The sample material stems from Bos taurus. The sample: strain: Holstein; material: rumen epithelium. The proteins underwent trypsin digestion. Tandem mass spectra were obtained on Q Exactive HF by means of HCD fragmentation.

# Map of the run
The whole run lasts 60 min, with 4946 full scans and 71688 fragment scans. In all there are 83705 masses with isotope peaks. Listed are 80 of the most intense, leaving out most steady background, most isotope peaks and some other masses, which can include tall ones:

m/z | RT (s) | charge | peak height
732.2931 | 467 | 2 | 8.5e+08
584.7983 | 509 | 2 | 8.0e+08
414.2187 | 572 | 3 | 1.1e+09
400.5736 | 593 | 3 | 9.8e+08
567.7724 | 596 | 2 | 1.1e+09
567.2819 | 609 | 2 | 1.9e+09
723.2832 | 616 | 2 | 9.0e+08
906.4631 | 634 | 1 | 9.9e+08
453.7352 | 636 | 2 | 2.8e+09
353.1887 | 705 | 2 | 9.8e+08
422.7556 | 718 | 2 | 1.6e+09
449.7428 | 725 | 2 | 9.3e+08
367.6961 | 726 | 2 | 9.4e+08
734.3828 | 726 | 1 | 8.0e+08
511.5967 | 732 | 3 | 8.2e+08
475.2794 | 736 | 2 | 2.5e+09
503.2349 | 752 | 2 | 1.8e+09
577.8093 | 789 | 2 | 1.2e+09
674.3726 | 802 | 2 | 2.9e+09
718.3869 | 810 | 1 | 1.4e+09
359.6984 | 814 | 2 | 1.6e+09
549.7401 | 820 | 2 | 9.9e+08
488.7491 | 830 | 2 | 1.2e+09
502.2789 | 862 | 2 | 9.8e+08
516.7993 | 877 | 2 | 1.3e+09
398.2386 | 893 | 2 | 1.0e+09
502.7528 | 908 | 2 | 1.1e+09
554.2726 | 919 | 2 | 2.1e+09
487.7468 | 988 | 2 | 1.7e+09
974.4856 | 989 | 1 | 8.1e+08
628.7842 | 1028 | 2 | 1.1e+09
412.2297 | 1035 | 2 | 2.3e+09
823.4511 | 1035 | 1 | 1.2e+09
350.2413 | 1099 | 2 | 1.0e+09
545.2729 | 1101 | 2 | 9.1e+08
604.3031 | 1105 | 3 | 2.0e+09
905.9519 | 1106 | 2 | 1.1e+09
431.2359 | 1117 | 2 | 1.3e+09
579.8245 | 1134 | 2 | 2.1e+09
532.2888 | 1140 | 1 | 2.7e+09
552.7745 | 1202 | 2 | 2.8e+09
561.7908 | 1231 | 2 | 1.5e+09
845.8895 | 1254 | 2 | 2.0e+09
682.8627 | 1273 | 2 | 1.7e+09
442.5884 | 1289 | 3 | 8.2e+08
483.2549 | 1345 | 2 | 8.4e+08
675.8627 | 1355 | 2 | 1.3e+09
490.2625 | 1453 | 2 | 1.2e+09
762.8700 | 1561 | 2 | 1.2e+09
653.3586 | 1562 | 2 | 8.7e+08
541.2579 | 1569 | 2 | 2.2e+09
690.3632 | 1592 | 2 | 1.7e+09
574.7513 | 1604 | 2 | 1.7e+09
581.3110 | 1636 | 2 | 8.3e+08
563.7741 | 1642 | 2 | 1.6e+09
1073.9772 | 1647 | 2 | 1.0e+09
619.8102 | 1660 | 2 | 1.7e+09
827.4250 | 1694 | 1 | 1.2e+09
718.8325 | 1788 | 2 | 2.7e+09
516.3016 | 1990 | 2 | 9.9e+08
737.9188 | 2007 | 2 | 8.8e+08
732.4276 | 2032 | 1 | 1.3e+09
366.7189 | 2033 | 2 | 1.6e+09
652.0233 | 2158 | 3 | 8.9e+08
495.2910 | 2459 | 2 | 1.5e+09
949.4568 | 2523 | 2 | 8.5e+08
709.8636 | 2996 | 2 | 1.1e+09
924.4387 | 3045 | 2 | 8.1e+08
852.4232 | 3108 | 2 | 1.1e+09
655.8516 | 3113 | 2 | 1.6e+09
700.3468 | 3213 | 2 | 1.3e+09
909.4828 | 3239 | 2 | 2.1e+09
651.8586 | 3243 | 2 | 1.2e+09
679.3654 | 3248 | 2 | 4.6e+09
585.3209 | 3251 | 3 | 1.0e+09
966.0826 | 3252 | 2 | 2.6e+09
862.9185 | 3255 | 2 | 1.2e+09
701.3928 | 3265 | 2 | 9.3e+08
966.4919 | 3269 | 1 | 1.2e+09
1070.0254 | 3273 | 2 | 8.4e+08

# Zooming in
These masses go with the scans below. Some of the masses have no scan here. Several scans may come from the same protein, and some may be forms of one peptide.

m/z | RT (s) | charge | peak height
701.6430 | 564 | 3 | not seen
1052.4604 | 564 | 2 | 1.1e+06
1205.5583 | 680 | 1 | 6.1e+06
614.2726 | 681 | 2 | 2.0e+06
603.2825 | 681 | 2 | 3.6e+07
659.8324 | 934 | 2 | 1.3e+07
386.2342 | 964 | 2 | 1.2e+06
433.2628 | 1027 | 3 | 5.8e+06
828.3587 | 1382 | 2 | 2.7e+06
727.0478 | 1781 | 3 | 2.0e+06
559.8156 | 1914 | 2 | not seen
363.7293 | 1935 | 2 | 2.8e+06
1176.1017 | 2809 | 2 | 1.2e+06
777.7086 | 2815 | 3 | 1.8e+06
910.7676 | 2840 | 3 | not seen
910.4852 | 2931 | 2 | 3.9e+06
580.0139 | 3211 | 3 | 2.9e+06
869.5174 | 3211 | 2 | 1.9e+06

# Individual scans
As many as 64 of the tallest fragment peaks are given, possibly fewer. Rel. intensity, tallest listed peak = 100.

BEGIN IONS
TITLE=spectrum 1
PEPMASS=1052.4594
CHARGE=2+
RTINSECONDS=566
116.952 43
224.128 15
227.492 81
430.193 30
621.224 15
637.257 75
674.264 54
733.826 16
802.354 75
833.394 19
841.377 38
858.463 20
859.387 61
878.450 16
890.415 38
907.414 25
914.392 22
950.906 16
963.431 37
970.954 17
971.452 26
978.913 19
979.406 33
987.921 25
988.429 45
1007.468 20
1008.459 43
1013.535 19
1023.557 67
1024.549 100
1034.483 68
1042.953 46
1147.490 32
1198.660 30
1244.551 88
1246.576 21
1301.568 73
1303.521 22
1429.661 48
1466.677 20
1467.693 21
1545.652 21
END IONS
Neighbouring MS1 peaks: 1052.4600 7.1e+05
Best match: KGEDEDKGPPC(+57.02)GPVSC(+57.02)NEK picked at isotope +1 (99%)
From: a variant or close relative of Proteasome activator complex subunit 1 (PSME1, Q4U5R3)
Peak labels:
- y_11, 1244.551
- y_5, 637.257
- b_7, 802.354
- y_12, 1301.568
- b_8, 859.387
- b_6, 674.264
- y_13, 1429.661
- parent-H2O^2+, 1042.953
- y_18^2+ M+1, 988.429
- b_8-H2O, 841.377
- y_8, 890.415
- y_18-NH3^2+, 979.406
- y_10, 1147.490
- b_4, 430.193
- y_18^2+, 987.921
- b_17^2+, 914.392
- b_14, 1466.677
- b_18^2+, 978.913
- y_7, 833.394
- y_17-NH3^2+, 950.906
- b_14^2+, 733.826

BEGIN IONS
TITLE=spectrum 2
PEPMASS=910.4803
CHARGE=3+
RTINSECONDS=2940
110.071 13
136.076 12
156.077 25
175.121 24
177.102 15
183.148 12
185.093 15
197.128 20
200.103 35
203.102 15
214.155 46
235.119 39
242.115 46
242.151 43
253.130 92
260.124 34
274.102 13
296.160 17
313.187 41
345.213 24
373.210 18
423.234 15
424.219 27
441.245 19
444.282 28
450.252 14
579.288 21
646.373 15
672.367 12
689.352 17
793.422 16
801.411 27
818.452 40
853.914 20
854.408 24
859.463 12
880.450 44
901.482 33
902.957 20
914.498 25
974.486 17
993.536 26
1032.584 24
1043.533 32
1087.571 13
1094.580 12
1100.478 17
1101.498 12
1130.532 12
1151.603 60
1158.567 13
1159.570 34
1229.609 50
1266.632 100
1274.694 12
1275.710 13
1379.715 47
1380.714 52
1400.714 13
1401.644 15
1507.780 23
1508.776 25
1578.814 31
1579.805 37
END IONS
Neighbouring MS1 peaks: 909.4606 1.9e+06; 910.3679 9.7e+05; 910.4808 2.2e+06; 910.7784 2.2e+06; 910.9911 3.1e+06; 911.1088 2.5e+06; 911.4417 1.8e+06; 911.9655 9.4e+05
Best match: none found
Several fragments fit a peptide of similar m/z: GFSEGLWEIENNPTVK (2+, m/z 910.44): y_4 444.282, y_6 672.367, y_7 801.411, y_8 914.498, y_9 1043.533, y_10 1229.609

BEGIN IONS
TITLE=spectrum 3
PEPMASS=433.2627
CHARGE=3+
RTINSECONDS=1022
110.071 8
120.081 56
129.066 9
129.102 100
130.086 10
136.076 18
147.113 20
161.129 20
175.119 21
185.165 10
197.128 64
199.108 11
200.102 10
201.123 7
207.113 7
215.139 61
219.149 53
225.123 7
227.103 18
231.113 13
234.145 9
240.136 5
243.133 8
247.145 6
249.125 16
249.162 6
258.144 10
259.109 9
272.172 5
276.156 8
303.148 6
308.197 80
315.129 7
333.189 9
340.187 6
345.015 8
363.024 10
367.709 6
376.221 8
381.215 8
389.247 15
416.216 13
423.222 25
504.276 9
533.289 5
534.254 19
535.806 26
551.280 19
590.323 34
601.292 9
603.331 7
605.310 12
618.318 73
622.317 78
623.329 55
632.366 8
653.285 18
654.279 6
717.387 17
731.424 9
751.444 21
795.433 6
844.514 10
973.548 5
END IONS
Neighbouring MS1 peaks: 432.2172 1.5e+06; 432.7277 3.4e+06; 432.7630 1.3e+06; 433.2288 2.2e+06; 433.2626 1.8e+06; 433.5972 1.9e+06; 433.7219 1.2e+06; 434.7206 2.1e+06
Best match: VKPEIKDVIEK (90%)
From: Proteasome activator complex subunit 1 (PSME1, Q4U5R3)
Peak labels:
- y_1-H2O, 129.102
- b_3-NH3, 308.197
- y_9^2+, 535.806
- y_1, 147.113
- y_2-H2O, 258.144
- y_1-NH3, 130.086
- y_7, 844.514
- y_6, 731.424
- y_2, 276.156
- y_5, 603.331
- y_8, 973.548

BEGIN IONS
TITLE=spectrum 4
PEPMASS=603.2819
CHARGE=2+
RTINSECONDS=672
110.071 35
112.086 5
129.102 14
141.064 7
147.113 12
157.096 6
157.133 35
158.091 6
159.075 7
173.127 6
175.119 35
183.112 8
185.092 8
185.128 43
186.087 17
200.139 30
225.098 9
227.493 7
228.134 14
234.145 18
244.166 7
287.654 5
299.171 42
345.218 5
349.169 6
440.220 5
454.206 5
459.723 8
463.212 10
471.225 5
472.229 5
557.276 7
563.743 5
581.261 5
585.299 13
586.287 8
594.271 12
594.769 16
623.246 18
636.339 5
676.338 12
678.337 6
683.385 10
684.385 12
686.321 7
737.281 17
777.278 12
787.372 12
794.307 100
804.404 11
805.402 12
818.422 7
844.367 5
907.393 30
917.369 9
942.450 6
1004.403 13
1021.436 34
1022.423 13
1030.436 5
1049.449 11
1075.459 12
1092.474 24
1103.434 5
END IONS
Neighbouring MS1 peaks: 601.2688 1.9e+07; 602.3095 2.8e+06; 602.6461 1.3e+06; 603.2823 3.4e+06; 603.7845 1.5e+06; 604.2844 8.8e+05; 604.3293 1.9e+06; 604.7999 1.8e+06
Best match: IANLGNC(+57.02)NDSK (99%)
From: Protein S100-A14 (S100A14, Q3MHP3)
Peak labels:
- y_7, 794.307
- b_2, 185.128
- b_3, 299.171
- a_2, 157.133
- y_9, 1021.436
- y_8, 907.393
- NL-CO internal, 200.139
- y_10, 1092.474
- y_2, 234.145
- y_5, 623.246
- AN internal, 186.087
- y_6, 737.281
- parent-NH3^2+, 594.769
- NL internal, 228.134
- y_1-H2O, 129.102
- y_9-NH3, 1004.403
- y_1, 147.113
- parent-H2O^2+, 594.271
- y_10-NH3, 1075.459
- y_7-NH3, 777.278
- y_4, 463.212
- y_3, 349.169
- AN-CO internal, 158.091
- y_8^2+, 454.206

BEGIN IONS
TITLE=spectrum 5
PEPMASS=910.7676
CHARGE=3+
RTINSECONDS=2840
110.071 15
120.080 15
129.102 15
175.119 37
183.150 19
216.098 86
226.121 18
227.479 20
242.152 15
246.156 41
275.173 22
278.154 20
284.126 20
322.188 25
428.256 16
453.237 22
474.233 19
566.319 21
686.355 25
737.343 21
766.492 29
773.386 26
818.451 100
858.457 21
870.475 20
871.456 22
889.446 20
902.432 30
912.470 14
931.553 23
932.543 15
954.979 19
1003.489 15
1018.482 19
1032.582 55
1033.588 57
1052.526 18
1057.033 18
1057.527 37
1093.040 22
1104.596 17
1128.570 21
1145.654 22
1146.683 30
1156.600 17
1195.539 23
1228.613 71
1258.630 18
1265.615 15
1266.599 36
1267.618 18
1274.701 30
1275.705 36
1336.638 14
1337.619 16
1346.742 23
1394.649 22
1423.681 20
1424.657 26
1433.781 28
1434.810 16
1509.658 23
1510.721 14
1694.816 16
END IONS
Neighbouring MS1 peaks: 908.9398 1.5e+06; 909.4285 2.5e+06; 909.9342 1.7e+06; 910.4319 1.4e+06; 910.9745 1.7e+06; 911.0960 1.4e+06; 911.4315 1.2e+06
Best match: SQMEAAGFTISGANHPIC(+57.02)PVMLGDAR (90%)
From: 2-amino-3-ketobutyrate coenzyme A ligase, mitochondrial (GCAT, Q0P5L8)
Peak labels:
- b_2, 216.098
- y_11, 1228.613
- y_2, 246.156
- y_20^2+ M+1, 1057.527
- y_1, 175.119
- y_8, 858.457
- y_9, 1018.482
- y_18^2+, 954.979
- y_20^2+, 1057.033
- y_16, 1694.816
- immonium F, 120.080
- immonium H, 110.071

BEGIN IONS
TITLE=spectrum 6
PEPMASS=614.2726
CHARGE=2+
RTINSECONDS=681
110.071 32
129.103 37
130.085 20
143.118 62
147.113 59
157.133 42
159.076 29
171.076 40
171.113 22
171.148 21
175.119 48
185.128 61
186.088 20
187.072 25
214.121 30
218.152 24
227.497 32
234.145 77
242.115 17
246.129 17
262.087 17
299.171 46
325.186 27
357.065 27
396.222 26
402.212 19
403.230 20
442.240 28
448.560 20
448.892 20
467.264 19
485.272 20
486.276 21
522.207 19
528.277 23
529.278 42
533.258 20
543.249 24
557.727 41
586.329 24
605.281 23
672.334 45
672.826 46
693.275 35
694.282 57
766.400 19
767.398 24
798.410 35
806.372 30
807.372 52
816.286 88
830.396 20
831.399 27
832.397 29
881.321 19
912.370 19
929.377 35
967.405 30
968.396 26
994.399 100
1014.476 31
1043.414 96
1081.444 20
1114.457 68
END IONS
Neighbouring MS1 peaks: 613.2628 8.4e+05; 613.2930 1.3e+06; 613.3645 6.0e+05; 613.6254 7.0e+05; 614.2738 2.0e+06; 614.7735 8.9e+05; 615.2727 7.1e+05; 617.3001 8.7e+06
Relative to scan 4, this peptide measures about 21.98 Da heavier. Recurring here: scan 4's b_2, b_3, y_1 and y_2. Shifted by that mass: scan 4's y_7 to 816.286, y_8 to 929.377, y_9 to 1043.414, y_10 to 1114.457.
Best match: IANLGNC(+57.02)NDSK and a sodium ion in place of a proton (+21.982 Da), position not fixed by the fragments (90%)
From: Protein S100-A14 (S100A14, Q3MHP3)
Peak labels:
- b_9, 994.399
- y_9, 1043.414
- y_7, 816.286
- y_2, 234.145
- y_10, 1114.457
- b_2, 185.128
- y_1, 147.113
- b_3, 299.171
- a_2, 157.133
- y_10^2+, 557.727
- y_1-H2O, 129.103
- y_8, 929.377
- y_1-NH3, 130.085
- b_10, 1081.444
- y_9^2+, 522.207

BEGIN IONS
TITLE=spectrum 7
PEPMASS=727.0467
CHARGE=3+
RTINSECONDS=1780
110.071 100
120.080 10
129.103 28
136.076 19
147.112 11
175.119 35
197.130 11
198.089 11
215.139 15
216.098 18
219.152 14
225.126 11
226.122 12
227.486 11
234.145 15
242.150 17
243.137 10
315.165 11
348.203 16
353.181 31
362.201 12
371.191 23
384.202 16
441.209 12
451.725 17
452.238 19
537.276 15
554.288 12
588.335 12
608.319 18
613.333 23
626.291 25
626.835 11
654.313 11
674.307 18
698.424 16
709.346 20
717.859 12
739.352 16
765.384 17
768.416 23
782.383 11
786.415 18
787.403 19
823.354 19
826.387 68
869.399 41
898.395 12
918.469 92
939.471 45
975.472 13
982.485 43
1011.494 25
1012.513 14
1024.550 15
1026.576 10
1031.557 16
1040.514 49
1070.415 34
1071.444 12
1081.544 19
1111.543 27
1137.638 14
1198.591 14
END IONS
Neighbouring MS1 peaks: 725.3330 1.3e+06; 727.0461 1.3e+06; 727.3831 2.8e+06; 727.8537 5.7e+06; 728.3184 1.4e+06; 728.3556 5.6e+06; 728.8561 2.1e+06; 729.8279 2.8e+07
Best match: FVHSTTLPQHLPSQQLMSK (90%)
From: La ribonucleoprotein 1, translational regulator (LARP1, A0AAA9SJ67)
Peak labels:
- immonium H, 110.071
- y_8, 918.469
- y_1-H2O, 129.103
- b_14^2+, 787.403
- b_7, 786.415
- HLP internal, 348.203
- b_3, 384.202
- y_9, 1031.557
- y_2, 234.145
- a_2, 219.152
- PSQQ internal, 441.209
- PSQQL internal, 554.288
- y_1, 147.112
- immonium F, 120.080
Further peaks fit a co-eluting peptide: AGAGSATLSMAYAGAR (2+, m/z 727.86): y_1 175.119, y_5 537.276, y_7 739.352, y_8 826.387, y_9 939.471, y_10 1040.514, y_12 1198.591

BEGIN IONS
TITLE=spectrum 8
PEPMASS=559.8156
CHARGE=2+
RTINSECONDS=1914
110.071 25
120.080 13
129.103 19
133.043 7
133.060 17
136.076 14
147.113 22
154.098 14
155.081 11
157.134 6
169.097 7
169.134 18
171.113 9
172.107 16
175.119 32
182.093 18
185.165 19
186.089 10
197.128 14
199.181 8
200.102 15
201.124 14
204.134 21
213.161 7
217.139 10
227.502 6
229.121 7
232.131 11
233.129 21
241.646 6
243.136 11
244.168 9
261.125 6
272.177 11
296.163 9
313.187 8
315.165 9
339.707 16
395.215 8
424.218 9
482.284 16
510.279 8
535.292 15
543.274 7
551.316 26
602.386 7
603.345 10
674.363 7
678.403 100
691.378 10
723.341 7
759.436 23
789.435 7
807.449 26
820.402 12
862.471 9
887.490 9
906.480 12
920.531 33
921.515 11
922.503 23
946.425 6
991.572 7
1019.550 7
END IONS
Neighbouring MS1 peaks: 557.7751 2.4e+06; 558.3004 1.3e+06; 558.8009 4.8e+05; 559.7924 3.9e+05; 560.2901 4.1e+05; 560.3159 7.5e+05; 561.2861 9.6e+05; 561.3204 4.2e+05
Best match: VPYGVSVIER (99%)
From: Protein FAM110A (FAM110A, Q58DG5)
Peak labels:
- y_1, 175.119
- y_7, 759.436
- y_8, 922.503
- a_2, 169.134
- b_2, 197.128
- immonium Y, 136.076
- y_5, 603.345
- y_9^2+, 510.279
- y_9, 1019.550

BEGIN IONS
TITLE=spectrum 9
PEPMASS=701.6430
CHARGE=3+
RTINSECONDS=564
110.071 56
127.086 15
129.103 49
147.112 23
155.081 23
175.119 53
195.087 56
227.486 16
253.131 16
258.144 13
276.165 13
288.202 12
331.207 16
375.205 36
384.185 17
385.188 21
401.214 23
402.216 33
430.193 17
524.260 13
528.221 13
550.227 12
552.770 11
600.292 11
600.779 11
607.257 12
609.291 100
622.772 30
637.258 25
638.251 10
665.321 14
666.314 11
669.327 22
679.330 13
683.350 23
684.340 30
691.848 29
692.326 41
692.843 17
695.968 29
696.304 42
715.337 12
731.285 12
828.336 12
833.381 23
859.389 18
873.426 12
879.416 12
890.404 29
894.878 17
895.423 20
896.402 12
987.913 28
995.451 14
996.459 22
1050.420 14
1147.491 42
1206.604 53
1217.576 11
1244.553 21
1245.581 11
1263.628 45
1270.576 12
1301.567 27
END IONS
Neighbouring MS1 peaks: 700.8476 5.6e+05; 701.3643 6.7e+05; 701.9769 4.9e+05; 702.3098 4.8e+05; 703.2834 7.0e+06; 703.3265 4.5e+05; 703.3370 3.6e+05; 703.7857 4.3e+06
Best match: KGEDEDKGPPC(+57.02)GPVSC(+57.02)NEK (99%)
From: a variant or close relative of Proteasome activator complex subunit 1 (PSME1, Q4U5R3)
Peak labels:
- y_1-H2O, 129.103
- y_10, 1147.491
- parent-NH3^3+ M+1, 696.304
- y_11^2+, 622.772
- parent-NH3^3+, 695.968
- y_8, 890.404
- y_18^2+, 987.913
- y_12, 1301.567
- y_5, 637.258
- y_1, 147.112
- y_7, 833.381
- y_11, 1244.553
- b_8, 859.389
- y_16^2+, 894.878
- b_4, 430.193
- y_9, 1050.420
- y_2-H2O, 258.144
- y_4, 550.227
- b_11^2+, 607.257
- y_13^2+, 715.337

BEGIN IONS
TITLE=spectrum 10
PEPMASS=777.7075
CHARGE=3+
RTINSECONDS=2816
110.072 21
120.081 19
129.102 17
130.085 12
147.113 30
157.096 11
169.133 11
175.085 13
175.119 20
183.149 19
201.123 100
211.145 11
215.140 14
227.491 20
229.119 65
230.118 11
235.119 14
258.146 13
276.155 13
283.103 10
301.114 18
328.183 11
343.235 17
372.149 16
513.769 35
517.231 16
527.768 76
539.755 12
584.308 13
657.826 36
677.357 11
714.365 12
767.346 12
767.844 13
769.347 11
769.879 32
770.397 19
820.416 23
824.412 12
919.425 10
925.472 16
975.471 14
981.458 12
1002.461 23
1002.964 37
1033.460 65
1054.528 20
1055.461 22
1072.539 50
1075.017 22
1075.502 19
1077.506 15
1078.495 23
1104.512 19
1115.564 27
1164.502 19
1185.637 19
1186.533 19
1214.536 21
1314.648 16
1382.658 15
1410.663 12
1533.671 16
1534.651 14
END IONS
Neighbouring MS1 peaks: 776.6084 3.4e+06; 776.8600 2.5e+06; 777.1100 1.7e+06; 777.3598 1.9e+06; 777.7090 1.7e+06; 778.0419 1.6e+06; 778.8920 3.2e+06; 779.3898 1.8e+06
Best match: no reliable match

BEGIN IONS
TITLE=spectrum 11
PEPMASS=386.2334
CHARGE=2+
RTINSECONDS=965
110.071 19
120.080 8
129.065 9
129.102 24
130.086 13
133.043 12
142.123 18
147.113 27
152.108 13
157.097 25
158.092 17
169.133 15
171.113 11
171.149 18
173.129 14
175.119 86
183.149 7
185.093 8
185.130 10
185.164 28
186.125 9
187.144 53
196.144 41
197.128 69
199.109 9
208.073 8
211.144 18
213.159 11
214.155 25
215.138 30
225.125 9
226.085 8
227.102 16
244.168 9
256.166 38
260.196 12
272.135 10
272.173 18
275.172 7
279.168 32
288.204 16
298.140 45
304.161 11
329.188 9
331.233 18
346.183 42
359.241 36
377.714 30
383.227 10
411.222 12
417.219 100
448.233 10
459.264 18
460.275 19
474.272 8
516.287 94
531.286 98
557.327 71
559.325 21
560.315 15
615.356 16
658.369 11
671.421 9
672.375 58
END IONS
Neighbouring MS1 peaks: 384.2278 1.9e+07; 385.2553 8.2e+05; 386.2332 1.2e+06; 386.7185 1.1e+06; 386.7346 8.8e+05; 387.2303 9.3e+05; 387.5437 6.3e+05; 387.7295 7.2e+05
Best match: LTPEALK (99%)
From: Arpin (ARPIN, Q17QU3)
Peak labels:
- y_5, 557.327
- b_2-H2O, 197.128
- a_2, 187.144
- PEA internal, 298.140
- y_5^2+, 279.168
- b_2, 215.138
- y_1, 147.113
- y_1-H2O, 129.102
- y_4, 460.275
- y_3, 331.233
- y_1-NH3, 130.086
- PEAL internal, 411.222
- y_2, 260.196
- y_6, 658.369

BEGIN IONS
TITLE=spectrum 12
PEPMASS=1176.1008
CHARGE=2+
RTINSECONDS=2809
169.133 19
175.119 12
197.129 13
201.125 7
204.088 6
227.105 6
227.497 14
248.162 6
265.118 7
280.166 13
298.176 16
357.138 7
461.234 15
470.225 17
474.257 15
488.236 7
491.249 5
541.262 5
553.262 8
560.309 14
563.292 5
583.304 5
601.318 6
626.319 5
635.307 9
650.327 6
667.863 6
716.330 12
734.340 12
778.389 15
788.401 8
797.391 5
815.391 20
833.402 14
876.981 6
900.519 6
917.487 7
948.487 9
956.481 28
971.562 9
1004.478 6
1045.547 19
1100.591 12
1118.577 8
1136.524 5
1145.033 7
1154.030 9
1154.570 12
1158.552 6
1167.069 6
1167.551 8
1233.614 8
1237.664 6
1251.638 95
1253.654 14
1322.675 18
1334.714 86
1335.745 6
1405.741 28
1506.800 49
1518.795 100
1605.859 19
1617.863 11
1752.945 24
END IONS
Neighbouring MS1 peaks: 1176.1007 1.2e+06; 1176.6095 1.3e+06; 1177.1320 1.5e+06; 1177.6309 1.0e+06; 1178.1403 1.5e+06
Best match: GSEPVTYVPVAPPTPAWQPETK (90%)
From: La ribonucleoprotein 1, translational regulator (LARP1, A0AAA9SJ67)
Peak labels:
- y_14, 1518.795
- y_11, 1251.638
- y_8, 956.481
- b_8-H2O, 815.391
- PV-CO internal, 169.133
- y_12, 1322.675
- b_5, 470.225
- PVT internal, 298.176
- y_4, 474.257
- b_8, 833.402
- PVTYV internal, 560.309
- PVT-H2O internal, 280.166
- PV internal, 197.129
- b_7, 734.340
- y_10, 1154.570
- b_7-H2O, 716.330
- y_15, 1617.863
- b_6-H2O, 553.262
- y_11-H2O, 1233.614
- y_6, 788.401
- VT internal, 201.125
- TY internal, 265.118
- y_2, 248.162
- PPTPAW internal, 650.327
- y_11^2+, 626.319

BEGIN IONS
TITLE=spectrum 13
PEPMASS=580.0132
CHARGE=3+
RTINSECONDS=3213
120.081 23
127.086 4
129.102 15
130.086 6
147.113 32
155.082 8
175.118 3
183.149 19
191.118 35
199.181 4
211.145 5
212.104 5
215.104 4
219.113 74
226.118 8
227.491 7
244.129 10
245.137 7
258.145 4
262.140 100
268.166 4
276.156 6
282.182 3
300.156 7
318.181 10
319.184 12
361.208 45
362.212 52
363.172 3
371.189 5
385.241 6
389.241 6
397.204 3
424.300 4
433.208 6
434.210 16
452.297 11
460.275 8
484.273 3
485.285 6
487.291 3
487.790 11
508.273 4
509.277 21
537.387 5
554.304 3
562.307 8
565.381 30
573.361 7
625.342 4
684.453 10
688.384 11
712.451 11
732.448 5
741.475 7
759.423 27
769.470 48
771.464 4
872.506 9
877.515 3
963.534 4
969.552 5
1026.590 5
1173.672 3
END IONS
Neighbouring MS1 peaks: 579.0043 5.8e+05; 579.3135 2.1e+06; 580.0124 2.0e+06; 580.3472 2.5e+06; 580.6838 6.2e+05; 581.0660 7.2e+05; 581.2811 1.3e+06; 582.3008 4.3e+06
Best match: RPVVLFGPIADIALEK (99%)
From: Tight junction protein 2 (TJP2, A0A3Q1NJS7)
Peak labels:
- b_7, 769.470
- y_1, 147.113
- b_5, 565.381
- y_7, 759.423
- immonium F, 120.081
- y_1-H2O, 129.102
- b_4, 452.297
- y_6, 688.384
- b_6, 712.451
- LFG internal, 318.181
- a_6, 684.453
- y_8, 872.506
- y_4, 460.275
- a_7, 741.475
- IAD internal, 300.156
- y_5, 573.361
- y_9^2+, 485.285
- y_3, 389.241
- b_7^2+, 385.241
- y_1-NH3, 130.086
- y_2, 276.156
- y_9, 969.552
- y_10, 1026.590
- a_5, 537.387
- ADIA internal, 371.189
- y_2-H2O, 258.145
- a_4, 424.300
- GPI internal, 268.166
- PIA internal, 282.182

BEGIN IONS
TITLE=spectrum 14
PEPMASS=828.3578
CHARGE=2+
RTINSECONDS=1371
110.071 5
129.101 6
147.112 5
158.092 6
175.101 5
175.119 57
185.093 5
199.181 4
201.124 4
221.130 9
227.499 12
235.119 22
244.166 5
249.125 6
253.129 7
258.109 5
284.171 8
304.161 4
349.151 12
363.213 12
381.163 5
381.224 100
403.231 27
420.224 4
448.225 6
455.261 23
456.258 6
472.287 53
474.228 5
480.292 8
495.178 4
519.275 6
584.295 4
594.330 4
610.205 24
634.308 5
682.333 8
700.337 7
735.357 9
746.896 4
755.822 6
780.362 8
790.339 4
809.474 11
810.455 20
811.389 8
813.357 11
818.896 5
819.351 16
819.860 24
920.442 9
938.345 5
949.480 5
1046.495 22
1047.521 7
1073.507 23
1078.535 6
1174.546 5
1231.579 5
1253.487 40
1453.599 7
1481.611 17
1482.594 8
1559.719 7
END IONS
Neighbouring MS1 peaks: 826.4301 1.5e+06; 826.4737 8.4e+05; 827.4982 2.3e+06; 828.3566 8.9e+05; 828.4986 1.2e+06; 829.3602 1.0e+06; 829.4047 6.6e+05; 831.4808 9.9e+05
Best match: no peptide assigned

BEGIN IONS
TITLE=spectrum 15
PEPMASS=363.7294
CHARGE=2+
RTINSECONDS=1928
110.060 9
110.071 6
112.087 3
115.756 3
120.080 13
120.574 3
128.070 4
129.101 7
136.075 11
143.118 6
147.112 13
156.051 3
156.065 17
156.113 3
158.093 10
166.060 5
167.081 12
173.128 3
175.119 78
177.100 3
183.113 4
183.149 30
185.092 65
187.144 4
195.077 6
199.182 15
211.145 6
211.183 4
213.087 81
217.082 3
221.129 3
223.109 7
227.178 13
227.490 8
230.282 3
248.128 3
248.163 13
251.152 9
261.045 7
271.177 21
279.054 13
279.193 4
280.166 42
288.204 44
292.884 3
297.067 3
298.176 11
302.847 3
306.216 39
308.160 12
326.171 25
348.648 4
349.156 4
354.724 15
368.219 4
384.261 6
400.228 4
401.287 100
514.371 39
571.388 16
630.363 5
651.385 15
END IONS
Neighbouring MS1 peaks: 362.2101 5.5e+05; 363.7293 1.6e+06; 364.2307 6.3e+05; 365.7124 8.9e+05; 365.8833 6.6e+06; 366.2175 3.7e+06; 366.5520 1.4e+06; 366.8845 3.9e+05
Best match: unidentified

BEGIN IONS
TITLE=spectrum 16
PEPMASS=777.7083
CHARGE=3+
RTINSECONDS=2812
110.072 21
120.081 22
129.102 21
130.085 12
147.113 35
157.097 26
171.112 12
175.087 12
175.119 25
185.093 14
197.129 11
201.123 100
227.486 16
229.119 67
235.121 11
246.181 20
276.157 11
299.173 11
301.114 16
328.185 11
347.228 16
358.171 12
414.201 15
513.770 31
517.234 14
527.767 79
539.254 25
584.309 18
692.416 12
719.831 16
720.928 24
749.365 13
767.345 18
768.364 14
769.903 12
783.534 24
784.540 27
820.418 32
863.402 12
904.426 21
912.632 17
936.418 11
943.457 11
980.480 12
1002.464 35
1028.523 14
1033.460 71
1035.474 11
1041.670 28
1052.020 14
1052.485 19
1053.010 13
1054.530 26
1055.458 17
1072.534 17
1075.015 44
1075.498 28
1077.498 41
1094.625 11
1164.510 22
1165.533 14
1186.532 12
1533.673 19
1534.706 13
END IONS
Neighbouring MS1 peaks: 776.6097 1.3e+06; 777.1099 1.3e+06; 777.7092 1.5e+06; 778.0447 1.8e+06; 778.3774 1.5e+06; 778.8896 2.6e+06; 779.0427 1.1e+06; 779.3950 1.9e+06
Best match: unknown

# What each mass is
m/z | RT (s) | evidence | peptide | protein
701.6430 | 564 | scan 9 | KGEDEDKGPPC(+57.02)GPVSC(+57.02)NEK | a variant or close relative of PSME1
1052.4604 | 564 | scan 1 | KGEDEDKGPPC(+57.02)GPVSC(+57.02)NEK picked at isotope +1 | a variant or close relative of PSME1
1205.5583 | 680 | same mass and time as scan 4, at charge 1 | IANLGNC(+57.02)NDSK | S100A14
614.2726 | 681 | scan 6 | IANLGNC(+57.02)NDSK, carrying a sodium ion in place of a proton (+21.982 Da) at an undetermined site | S100A14
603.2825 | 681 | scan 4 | IANLGNC(+57.02)NDSK | S100A14
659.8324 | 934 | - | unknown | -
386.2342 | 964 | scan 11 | LTPEALK | ARPIN
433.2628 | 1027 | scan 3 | VKPEIKDVIEK | PSME1
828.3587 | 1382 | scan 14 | unknown | -
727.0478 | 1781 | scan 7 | FVHSTTLPQHLPSQQLMSK | LARP1
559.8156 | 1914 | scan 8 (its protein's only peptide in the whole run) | VPYGVSVIER | FAM110A (rests on one peptide)
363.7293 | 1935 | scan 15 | unknown | -
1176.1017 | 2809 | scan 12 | GSEPVTYVPVAPPTPAWQPETK | LARP1
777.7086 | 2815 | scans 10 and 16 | unknown | -
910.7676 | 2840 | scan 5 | SQMEAAGFTISGANHPIC(+57.02)PVMLGDAR | GCAT
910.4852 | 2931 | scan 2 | unknown | -
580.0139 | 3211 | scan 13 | RPVVLFGPIADIALEK | TJP2
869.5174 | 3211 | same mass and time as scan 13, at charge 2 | RPVVLFGPIADIALEK | TJP2

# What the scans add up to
- Scans 1, 3 and 9: 2 peptides of Proteasome activator complex subunit 1 (PSME1, Q4U5R3) or of its close relatives.
- Scans 7 and 12: 2 peptides of La ribonucleoprotein 1, translational regulator (LARP1, A0AAA9SJ67). These scans cover residues 339-360 and 630-648 of its 1145 residues.